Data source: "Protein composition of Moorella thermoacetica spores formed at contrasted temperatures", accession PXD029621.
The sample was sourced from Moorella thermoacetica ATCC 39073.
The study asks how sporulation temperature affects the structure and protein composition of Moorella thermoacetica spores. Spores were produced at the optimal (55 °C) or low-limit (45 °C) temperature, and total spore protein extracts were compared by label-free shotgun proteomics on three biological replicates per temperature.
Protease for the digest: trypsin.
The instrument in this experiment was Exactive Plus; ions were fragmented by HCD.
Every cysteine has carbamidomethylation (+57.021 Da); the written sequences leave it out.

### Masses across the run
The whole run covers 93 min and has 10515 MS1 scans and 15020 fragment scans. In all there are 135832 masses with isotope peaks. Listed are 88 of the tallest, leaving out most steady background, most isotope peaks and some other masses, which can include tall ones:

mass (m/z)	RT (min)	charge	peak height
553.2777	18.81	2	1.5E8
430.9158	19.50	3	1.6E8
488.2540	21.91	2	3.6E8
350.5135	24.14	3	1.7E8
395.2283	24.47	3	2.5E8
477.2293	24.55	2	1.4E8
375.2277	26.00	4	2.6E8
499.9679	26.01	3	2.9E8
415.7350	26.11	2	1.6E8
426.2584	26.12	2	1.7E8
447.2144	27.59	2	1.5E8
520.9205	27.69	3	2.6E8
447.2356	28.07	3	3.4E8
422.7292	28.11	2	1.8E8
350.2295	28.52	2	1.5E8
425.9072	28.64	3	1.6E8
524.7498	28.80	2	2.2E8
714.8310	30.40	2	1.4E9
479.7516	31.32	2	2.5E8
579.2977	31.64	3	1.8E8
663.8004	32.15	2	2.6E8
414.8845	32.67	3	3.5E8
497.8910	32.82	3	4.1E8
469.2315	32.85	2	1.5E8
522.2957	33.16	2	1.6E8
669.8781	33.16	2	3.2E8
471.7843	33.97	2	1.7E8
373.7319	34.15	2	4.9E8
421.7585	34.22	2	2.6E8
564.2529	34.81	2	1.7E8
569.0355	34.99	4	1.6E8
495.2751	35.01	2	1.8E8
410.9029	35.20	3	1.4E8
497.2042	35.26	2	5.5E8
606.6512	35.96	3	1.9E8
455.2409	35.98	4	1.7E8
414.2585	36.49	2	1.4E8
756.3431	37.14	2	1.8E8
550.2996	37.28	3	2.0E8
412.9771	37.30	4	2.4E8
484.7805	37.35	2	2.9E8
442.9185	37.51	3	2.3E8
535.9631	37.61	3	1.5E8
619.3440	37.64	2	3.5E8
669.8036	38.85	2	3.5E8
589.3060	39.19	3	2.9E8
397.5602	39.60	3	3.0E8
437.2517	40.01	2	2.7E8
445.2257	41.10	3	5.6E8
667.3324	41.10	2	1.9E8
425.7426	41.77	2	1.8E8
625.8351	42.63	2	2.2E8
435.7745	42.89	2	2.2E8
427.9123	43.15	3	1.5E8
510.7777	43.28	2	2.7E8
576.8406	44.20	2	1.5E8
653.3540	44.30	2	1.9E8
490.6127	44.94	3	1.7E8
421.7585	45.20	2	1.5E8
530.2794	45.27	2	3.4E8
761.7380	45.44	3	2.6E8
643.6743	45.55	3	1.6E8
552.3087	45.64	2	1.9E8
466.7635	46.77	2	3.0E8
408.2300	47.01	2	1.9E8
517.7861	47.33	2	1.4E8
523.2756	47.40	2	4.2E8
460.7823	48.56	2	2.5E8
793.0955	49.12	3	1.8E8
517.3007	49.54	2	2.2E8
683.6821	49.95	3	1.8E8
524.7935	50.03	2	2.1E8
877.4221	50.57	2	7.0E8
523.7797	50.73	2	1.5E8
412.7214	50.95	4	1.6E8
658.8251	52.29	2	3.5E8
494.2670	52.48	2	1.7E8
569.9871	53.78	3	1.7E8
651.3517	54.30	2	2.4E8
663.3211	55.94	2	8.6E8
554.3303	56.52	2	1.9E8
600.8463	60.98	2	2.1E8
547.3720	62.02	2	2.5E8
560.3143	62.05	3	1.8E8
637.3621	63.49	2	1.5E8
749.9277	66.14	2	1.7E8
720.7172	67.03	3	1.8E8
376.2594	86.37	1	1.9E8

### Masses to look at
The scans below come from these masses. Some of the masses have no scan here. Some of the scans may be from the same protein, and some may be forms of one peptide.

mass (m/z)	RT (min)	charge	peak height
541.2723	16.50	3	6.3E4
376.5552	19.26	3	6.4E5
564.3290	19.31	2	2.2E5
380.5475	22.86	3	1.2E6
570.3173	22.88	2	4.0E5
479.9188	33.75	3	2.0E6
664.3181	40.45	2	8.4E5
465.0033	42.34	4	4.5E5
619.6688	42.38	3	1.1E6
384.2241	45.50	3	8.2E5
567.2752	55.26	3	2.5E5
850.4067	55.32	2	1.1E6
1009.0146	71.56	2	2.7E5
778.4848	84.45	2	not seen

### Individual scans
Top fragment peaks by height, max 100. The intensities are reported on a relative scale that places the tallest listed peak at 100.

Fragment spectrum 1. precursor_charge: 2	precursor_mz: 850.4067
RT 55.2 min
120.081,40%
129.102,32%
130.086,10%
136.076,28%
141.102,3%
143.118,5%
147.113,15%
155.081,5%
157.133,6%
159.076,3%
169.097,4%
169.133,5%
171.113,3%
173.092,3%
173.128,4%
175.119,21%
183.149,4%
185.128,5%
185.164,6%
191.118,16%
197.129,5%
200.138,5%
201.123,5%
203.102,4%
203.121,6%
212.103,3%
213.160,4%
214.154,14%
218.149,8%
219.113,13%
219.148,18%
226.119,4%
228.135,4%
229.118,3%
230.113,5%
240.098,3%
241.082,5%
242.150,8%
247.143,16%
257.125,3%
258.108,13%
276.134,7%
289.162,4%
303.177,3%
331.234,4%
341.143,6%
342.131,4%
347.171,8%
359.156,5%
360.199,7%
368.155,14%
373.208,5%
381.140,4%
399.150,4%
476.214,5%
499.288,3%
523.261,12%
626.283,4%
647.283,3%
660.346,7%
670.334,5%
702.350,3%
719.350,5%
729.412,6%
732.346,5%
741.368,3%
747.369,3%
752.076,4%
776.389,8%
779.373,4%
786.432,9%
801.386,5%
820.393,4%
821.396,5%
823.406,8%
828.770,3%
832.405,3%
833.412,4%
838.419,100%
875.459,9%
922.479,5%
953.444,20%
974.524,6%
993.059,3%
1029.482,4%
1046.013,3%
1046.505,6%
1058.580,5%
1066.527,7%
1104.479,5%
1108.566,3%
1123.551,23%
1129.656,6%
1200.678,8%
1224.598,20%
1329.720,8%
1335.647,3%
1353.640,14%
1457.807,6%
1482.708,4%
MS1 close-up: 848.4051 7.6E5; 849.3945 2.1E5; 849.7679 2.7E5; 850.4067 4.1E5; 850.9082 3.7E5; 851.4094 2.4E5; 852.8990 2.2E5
Hits: {"AFQETGLDPAFYANR": "99%"}
Source protein: Radical SAM (Moth_0554, Q2RL05)
Ion assignments:
y1 +R: 175.12
y2 +N: 289.16
y3 +A: 360.20
y4 +Y: 523.26
y5 +F: 670.33
y6 +A: 741.37
y7 +P: 838.42
y8 +D: 953.44
y9 +L: 1066.53
y10 +G: 1123.55
y11 +T: 1224.60
y12 +E: 1353.64
b2 +AF: 219.11
b3 +Q: 347.17
b4 +E: 476.21
b7 +TGL: 747.37
y7-NH3: 821.40
y13-H2O 2+: 732.35
a2: 191.12
internal PA-CO: 141.10
internal GL-CO: 143.12
internal TG: 159.08
internal PA: 169.10
internal GL: 171.11
internal LD-CO: 201.12
internal LD: 229.12
internal QE-CO: 230.11
internal QE-H2O: 240.10
internal QE: 258.11
internal FQ: 276.13
internal QET-H2O: 341.14
internal QET: 359.16
Imm-F: 120.08
Imm-Y: 136.08

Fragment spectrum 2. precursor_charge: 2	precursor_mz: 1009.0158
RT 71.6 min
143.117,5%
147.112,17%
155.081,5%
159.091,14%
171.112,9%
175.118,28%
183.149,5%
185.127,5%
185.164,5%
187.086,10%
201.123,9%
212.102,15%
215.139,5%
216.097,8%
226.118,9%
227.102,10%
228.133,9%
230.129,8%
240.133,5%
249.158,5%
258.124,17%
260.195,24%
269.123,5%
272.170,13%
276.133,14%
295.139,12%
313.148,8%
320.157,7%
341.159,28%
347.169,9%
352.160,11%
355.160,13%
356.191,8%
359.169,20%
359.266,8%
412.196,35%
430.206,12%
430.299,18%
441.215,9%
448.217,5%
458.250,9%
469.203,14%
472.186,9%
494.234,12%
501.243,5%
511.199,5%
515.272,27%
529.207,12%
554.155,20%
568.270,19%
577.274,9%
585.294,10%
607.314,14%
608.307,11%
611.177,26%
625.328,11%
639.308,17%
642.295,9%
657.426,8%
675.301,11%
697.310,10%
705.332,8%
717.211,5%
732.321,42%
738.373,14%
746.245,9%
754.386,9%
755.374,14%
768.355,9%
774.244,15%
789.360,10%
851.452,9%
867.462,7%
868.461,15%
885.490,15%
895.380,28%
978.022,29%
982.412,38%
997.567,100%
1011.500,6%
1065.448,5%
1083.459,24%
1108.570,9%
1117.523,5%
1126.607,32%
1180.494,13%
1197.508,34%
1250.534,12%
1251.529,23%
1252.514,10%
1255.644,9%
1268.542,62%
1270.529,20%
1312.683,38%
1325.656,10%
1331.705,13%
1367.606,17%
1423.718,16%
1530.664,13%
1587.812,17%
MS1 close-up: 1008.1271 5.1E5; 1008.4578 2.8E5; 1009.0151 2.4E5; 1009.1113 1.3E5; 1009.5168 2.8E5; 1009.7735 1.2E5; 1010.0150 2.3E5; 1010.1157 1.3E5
Hits: {"AWTAFQWEPQDQVAVLK": "99%"}
Source protein: Radical SAM (Moth_0554, Q2RL05)
Ion assignments:
y1 +K: 147.11
y2 +L: 260.20
y3 +V: 359.27
y4 +A: 430.30
y6 +QV: 657.43
y9 +PQD: 997.57
y10 +E: 1126.61
y11 +W: 1312.68
y13 +FQ: 1587.81
b2 +AW: 258.12
b3 +T: 359.17
b4 +A: 430.21
b5 +F: 577.27
b6 +Q: 705.33
y12-NH3: 1423.72
b3-H2O: 341.16
b4-H2O: 412.20
a2: 230.13
internal TAF: 320.16
internal AFQ: 347.17
internal EPQ: 355.16
internal TAFQ: 448.22
internal PQDQ: 469.20
internal PQDQV: 568.27
internal PQDQVA: 639.31
Imm-W: 159.09

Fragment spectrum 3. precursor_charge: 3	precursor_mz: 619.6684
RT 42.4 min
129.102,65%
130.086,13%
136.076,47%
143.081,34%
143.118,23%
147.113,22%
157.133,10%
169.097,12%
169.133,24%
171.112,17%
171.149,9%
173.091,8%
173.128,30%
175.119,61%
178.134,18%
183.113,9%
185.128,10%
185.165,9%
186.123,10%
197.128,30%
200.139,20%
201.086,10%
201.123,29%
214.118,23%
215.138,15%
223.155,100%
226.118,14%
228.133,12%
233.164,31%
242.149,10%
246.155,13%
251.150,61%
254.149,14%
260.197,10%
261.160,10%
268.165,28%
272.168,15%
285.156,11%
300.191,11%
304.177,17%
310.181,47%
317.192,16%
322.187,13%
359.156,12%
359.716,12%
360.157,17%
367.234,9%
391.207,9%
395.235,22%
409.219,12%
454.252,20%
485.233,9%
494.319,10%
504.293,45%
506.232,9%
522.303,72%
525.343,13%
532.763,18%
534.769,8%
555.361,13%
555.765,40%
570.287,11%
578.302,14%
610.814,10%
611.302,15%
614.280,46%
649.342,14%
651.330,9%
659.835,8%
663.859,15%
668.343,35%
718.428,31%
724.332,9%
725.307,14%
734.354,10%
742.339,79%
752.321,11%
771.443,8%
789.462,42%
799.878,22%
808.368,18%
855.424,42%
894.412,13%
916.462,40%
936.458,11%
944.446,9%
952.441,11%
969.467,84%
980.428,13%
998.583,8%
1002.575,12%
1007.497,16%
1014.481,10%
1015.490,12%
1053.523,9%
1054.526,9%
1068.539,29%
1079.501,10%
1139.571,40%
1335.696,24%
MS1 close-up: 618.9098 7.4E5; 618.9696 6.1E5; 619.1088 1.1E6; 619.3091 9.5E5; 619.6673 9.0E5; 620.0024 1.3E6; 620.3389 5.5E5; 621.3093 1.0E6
Hits: {"HIASLPVAVNIQCHAAR": "99%"}
Source protein: Fumarase alpha subunit (Moth_2283, Q2RG69)
Ion assignments:
y1 +R: 175.12
y2 +A: 246.16
y3 +A: 317.19
y4 +H: 454.25
y5 +C: 614.28
y6 +Q: 742.34
y7 +I: 855.42
y8 +N: 969.47
y8 2+: 485.23
y9 +V: 1068.54
y9 2+: 534.77
y10 +A: 1139.57
y10 2+: 570.29
y12 +PV: 1335.70
y12 2+: 668.34
b2 +HI: 251.15
b3 +A: 322.19
b4 +S: 409.22
b5 +L: 522.30
b6 2+ +P: 310.18
b7 +V: 718.43
b7 2+: 359.72
b8 +A: 789.46
b8 2+: 395.24
b10 +VN: 1002.58
y6-NH3: 725.31
y8-NH3: 952.44
y11-NH3 2+: 611.30
y12-NH3 2+: 659.84
b3-H2O: 304.18
b4-H2O: 391.21
b5-H2O: 504.29
b8-H2O: 771.44
a2: 223.16
internal AA: 143.08
internal VA-CO: 143.12
internal IA-CO: 157.13
internal PV-CO: 169.13
internal VA: 171.11
internal SL-CO: 173.13
internal SL-H2O: 183.11
internal IA: 185.13
internal VN-CO: 186.12
internal PV: 197.13
internal NI-CO: 200.14
internal SL: 201.12
internal VN: 214.12
internal NI: 228.13
internal IQ: 242.15
internal PVA: 268.17
internal AVN: 285.16
internal PVAV: 367.23

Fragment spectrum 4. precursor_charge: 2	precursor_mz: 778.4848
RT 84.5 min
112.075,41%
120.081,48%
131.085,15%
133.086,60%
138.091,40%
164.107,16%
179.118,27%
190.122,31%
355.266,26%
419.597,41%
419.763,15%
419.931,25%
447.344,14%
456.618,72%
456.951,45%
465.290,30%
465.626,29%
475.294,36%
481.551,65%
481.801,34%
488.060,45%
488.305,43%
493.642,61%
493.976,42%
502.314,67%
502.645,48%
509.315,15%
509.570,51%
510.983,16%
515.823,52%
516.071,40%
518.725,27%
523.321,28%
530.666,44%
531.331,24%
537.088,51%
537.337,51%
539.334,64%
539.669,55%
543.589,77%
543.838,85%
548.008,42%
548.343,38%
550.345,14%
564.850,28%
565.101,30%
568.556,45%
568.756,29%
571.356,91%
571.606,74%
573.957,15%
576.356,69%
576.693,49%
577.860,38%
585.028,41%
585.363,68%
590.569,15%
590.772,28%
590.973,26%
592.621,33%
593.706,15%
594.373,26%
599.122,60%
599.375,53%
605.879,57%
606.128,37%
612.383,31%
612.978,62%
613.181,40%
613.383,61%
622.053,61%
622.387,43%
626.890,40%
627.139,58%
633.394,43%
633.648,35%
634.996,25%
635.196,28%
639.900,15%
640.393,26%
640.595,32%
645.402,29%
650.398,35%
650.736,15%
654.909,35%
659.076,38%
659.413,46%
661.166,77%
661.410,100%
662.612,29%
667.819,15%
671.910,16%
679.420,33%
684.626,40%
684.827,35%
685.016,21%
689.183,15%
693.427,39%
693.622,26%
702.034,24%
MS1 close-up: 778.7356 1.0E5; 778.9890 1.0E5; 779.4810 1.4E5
Hits: {"ETLKLLRGLFPIR": "25%"}
Source protein: UvrABC system protein C (uvrC, Q2RLU8), if the peptide is right
Ion assignments:
y5: 645.40
b5: 585.36
b10-NH3 2+: 577.86
Imm-F: 120.08

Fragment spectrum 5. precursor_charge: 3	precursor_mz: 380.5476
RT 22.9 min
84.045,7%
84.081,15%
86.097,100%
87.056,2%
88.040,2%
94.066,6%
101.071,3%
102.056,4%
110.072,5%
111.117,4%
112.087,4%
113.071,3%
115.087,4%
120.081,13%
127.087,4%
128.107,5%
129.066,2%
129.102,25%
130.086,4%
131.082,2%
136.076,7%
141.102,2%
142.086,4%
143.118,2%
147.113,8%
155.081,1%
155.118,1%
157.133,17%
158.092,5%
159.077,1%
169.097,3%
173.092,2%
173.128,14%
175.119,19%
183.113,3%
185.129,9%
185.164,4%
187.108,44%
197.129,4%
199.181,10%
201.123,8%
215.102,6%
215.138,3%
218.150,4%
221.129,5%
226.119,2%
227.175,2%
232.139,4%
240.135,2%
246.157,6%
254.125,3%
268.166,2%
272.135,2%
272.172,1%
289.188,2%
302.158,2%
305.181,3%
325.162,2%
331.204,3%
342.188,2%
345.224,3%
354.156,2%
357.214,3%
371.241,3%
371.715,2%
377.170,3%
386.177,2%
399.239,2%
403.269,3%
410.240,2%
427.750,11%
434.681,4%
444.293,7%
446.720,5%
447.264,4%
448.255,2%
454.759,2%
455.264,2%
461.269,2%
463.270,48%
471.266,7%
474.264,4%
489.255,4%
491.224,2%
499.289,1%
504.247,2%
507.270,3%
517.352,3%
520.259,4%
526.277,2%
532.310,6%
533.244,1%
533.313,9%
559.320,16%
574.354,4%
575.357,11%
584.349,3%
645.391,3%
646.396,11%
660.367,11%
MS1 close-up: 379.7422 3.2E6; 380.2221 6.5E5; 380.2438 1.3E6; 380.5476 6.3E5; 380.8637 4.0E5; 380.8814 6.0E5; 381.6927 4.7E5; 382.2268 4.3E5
Hits: {"DVAGGRIPAGAR": "99%"}
Source protein: Pyruvate ferredoxin oxidoreductase, gamma subunit (Moth_1924, Q2RH65)
Ion assignments:
y1 +R: 175.12
y2 +A: 246.16
y5 +PAG: 471.27
y6 +I: 584.35
y8 2+ +GR: 399.24
y9 2+ +G: 427.75
y10 2+ +A: 463.27
b2 +DV: 215.10
y1-NH3: 158.09
y10-NH3 2+: 454.76
a1: 88.04
a2: 187.11
internal PAG: 226.12
internal AGGR: 342.19
Imm-L/I: 86.10
Imm-R-NH3: 112.09
Another precursor seems to contribute: LAATLAAK, 2+, precursor 379.74. Ions: y1 147.11, b2 185.13, y2 218.15, y3 289.19, b4 357.21, y6 574.35, y7 645.39

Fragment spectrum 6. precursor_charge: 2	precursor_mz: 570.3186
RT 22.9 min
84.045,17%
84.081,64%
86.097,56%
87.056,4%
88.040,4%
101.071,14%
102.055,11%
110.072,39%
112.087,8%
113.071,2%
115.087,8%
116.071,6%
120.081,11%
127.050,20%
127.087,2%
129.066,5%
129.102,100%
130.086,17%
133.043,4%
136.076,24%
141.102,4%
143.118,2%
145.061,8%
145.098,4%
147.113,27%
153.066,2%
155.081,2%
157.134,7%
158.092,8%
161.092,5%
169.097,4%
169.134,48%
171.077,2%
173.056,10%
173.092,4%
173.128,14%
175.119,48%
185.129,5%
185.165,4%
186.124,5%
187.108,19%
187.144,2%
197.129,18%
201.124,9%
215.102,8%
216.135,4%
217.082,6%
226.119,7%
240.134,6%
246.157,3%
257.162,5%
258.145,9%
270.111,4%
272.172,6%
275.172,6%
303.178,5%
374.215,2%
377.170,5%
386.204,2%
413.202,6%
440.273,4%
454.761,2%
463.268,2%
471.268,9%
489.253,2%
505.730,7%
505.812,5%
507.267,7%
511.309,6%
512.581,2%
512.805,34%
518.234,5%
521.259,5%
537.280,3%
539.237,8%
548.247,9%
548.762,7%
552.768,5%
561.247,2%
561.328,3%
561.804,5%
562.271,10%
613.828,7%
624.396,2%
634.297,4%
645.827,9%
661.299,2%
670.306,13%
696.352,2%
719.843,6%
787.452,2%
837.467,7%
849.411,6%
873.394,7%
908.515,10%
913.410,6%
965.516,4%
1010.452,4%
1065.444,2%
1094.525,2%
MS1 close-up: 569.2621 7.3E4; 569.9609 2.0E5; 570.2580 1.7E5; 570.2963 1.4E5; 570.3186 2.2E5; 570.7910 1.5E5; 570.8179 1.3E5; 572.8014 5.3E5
Same neutral mass as scan 5, in a different charge state and at about the same time. The peaks in common include that scan's b2, y1, y2, y5 and y10 2+.
Hits: {"DVAGGRIPAGAR": "99%"}
Source protein: Pyruvate ferredoxin oxidoreductase, gamma subunit (Moth_1924, Q2RH65)
Ion assignments:
y1 +R: 175.12
y2 +A: 246.16
y3 +G: 303.18
y4 +A: 374.22
y5 +P: 471.27
y10 2+: 463.27
y11 2+ +V: 512.81
b2 +DV: 215.10
b9: 837.47
b11 +GA: 965.52
y1-NH3: 158.09
y10-NH3: 908.52
y10-NH3 2+: 454.76
a1: 88.04
a2: 187.11
a3: 258.15
parent-NH3 2+: 561.80
internal PAG: 226.12
Imm-L/I: 86.10
Imm-R-NH3: 112.09

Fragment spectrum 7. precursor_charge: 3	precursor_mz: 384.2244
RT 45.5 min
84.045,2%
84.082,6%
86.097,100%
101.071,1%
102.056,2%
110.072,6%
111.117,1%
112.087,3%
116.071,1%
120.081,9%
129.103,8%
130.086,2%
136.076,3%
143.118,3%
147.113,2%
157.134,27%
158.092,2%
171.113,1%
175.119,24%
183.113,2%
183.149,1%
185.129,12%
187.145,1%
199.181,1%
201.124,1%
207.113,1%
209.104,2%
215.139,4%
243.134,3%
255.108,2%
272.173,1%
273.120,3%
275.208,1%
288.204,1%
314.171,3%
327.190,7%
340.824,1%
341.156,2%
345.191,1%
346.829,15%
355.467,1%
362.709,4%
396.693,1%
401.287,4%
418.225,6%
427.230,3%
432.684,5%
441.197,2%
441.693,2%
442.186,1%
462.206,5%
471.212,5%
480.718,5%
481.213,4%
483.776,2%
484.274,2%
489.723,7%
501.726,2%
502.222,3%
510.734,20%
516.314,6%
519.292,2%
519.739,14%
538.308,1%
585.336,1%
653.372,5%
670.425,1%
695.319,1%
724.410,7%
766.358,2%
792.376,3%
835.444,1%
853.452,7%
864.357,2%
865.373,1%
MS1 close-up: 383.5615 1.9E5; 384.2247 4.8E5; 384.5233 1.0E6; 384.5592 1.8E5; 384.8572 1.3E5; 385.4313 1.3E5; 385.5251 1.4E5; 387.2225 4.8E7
Hits: no reliable match

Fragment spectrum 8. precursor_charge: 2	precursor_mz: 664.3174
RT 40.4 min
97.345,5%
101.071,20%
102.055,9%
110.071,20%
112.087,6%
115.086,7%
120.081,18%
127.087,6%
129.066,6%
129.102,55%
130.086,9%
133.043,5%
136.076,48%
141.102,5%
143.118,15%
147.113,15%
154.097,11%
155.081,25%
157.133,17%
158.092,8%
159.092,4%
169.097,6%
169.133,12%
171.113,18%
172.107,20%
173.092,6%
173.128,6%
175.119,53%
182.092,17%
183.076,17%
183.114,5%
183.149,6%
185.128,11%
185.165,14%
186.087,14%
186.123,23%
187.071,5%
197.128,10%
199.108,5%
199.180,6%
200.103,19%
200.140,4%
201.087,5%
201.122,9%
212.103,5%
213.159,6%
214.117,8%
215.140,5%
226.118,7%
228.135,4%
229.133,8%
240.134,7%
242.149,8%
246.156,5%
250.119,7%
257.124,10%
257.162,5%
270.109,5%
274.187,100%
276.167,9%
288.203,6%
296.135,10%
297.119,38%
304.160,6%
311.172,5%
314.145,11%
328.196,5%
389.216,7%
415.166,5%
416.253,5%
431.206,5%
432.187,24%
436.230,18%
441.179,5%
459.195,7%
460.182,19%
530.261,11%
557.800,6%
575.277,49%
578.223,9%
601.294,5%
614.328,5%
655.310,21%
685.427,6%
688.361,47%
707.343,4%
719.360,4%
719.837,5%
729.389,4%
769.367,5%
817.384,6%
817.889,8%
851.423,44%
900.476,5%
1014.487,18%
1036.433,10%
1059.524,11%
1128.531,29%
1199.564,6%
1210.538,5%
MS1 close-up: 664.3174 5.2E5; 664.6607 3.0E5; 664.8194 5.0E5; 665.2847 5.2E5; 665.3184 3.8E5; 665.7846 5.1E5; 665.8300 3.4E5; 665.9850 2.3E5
Hits: {"QANYYLGEDVR": "99%"}
Source protein: Fumarase alpha subunit (Moth_2283, Q2RG69)
Ion assignments:
y1 +R: 175.12
y2 +V: 274.19
y3 +D: 389.22
y5 +GE: 575.28
y6 +L: 688.36
y7 +Y: 851.42
y8 +Y: 1014.49
y9 +N: 1128.53
y10 +A: 1199.56
b2 +QA: 200.10
b3 +N: 314.15
y1-NH3: 158.09
y2-NH3: 257.16
b2-H2O: 182.09
b2-NH3: 183.08
b3-H2O: 296.14
b3-NH3: 297.12
b4-H2O: 459.20
b4-NH3: 460.18
b9-H2O: 1036.43
a1: 101.07
a2: 172.11
parent-H2O 2+: 655.31
internal LG-CO: 143.12
internal LG: 171.11
internal AN: 186.09
internal GE: 187.07
internal NYY: 441.18
Imm-E: 102.06
Imm-R-NH3: 112.09
Imm-Y: 136.08

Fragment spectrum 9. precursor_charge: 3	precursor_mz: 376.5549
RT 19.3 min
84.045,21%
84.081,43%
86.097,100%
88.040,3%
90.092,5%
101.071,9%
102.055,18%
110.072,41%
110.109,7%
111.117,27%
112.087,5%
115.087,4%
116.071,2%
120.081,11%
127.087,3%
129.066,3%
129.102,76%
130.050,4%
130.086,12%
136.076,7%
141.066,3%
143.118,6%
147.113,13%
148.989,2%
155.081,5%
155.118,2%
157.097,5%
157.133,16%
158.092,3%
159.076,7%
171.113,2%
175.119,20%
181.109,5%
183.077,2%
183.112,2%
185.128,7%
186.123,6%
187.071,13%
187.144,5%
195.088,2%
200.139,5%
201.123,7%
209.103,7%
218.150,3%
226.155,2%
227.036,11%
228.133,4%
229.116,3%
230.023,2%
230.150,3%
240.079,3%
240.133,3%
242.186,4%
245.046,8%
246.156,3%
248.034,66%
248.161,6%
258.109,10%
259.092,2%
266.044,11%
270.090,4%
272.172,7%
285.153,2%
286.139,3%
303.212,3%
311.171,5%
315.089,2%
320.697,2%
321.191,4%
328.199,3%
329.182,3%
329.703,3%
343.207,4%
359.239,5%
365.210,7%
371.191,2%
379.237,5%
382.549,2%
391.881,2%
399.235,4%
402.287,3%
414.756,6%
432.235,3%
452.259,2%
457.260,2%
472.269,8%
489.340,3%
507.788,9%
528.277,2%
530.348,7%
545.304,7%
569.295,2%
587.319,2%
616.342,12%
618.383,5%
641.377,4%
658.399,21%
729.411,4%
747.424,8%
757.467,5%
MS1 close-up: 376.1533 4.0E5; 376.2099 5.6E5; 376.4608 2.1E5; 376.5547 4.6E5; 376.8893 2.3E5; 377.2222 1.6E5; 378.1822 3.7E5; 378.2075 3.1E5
Hits: {"LADAVQQVRK": "99%"}
Source protein: Radical SAM (Moth_0554, Q2RL05)
Ion assignments:
y1 +K: 147.11
y2 +R: 303.21
y5 +QQV: 658.40
y5 2+: 329.70
y6 +V: 757.47
y6 2+: 379.24
y7 2+ +A: 414.76
y8 2+ +D: 472.27
y9 2+ +A: 507.79
b2 +LA: 185.13
b4 +DA: 371.19
y1-H2O: 129.10
y1-NH3: 130.09
y5-NH3: 641.38
y5-NH3 2+: 321.19
a2: 157.13
internal ADA: 258.11
internal DAV: 286.14
Imm-Q-NH3: 84.05
Imm-K-NH3: 84.08
Imm-L/I: 86.10
Imm-D: 88.04
Imm-Q: 101.07
Imm-R-NH3: 112.09

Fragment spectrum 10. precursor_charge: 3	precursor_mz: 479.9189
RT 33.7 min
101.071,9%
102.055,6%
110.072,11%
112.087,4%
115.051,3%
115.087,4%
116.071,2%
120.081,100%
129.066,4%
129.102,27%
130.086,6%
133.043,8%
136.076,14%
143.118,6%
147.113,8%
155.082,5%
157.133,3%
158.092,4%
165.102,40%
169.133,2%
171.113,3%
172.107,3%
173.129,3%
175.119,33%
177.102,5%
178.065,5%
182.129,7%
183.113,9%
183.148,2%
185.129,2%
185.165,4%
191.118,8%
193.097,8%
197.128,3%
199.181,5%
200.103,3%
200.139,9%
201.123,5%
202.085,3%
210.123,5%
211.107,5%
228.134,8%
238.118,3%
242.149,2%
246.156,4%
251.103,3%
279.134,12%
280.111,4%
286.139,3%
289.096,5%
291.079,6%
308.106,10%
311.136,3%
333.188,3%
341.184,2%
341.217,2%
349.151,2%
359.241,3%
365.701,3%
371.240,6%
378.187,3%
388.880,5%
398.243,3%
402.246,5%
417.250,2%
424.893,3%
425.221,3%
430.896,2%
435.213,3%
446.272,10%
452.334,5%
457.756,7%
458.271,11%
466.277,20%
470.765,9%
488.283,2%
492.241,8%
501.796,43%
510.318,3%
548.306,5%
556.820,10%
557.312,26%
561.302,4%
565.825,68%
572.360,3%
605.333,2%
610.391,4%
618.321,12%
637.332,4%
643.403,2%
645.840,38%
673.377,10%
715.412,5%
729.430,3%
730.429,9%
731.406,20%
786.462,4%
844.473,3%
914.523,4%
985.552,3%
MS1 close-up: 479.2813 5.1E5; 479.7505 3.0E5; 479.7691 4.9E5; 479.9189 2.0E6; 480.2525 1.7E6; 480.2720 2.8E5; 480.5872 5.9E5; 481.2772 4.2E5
Hits: {"FCQAGAIYRPVR": "99%"}
Source protein: Radical SAM (Moth_0554, Q2RL05)
Ion assignments:
y1 +R: 175.12
y3 +PV: 371.24
y6 2+ +IYR: 402.25
y8 2+ +GA: 466.28
y9 2+ +A: 501.80
y10 2+ +Q: 565.83
y11 2+ +C: 645.84
y11 3+: 430.90
b2 +FC: 308.11
y1-NH3: 158.09
y4-NH3: 510.32
y5-NH3: 673.38
y6-NH3: 786.46
y8-NH3: 914.52
y9-NH3: 985.55
y10-NH3 2+: 557.31
y11-NH3 2+: 637.33
a2: 280.11
internal AG: 129.07
internal AI-CO: 157.13
internal PV-CO: 169.13
internal QA-CO: 172.11
internal AI: 185.13
internal PV: 197.13
internal QA: 200.10
internal GAI: 242.15
internal CQ: 289.10
Imm-Q: 101.07
Imm-R-NH3: 112.09
Imm-F: 120.08
Imm-C(cam): 133.04
Imm-Y: 136.08
Another precursor seems to contribute: QVLGDIASR, 2+, precursor 479.77. Ions: b2 228.13, y3 333.19, b3 341.22, y4 446.27, y5 561.30, y6 618.32, y7 731.41

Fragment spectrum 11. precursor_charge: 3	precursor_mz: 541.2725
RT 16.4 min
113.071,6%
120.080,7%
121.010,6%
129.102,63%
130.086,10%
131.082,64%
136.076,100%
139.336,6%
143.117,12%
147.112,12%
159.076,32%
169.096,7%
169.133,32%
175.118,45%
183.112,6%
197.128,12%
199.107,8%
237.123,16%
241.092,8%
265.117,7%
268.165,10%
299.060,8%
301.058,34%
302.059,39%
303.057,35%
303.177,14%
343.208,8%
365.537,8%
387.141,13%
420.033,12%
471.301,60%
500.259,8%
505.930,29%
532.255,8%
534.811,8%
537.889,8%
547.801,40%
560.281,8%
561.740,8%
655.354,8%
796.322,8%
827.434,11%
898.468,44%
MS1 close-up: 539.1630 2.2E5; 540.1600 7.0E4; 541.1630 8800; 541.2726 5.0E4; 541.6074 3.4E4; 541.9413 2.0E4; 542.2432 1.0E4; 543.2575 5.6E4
Hits: unidentified

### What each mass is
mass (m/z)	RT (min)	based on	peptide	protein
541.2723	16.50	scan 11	unknown	-
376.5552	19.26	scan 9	LADAVQQVRK	Radical SAM (Q2RL05)
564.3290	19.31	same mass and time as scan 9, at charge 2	LADAVQQVRK	Radical SAM (Q2RL05)
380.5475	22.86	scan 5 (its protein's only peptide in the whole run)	DVAGGRIPAGAR	Pyruvate ferredoxin oxidoreductase, gamma subunit (Q2RH65) (rests on one peptide)
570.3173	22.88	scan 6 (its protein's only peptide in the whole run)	DVAGGRIPAGAR	Pyruvate ferredoxin oxidoreductase, gamma subunit (Q2RH65) (rests on one peptide)
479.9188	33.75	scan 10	FCQAGAIYRPVR	Radical SAM (Q2RL05)
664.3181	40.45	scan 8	QANYYLGEDVR	Fumarase alpha subunit (Q2RG69)
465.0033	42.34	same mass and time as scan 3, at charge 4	HIASLPVAVNIQCHAAR	Fumarase alpha subunit (Q2RG69)
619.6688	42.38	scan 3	HIASLPVAVNIQCHAAR	Fumarase alpha subunit (Q2RG69)
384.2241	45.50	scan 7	unknown	-
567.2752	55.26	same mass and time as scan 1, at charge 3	AFQETGLDPAFYANR	Radical SAM (Q2RL05)
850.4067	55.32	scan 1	AFQETGLDPAFYANR	Radical SAM (Q2RL05)
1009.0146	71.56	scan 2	AWTAFQWEPQDQVAVLK	Radical SAM (Q2RL05)
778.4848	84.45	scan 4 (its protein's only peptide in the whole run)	ETLKLLRGLFPIR (only a guess)	uvrC, if the peptide is right (rests on one peptide)

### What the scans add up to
- Scans 1, 2, 9 and 10: 4 peptides of Radical SAM (Moth_0554, Q2RL05). These scans cover residues 276-287, 355-364, 458-474 and 541-555 of its 626 residues.
- Scans 3 and 8: 2 peptides of Fumarase alpha subunit (Moth_2283, Q2RG69). These scans cover residues 20-30 and 259-275 of its 281 residues.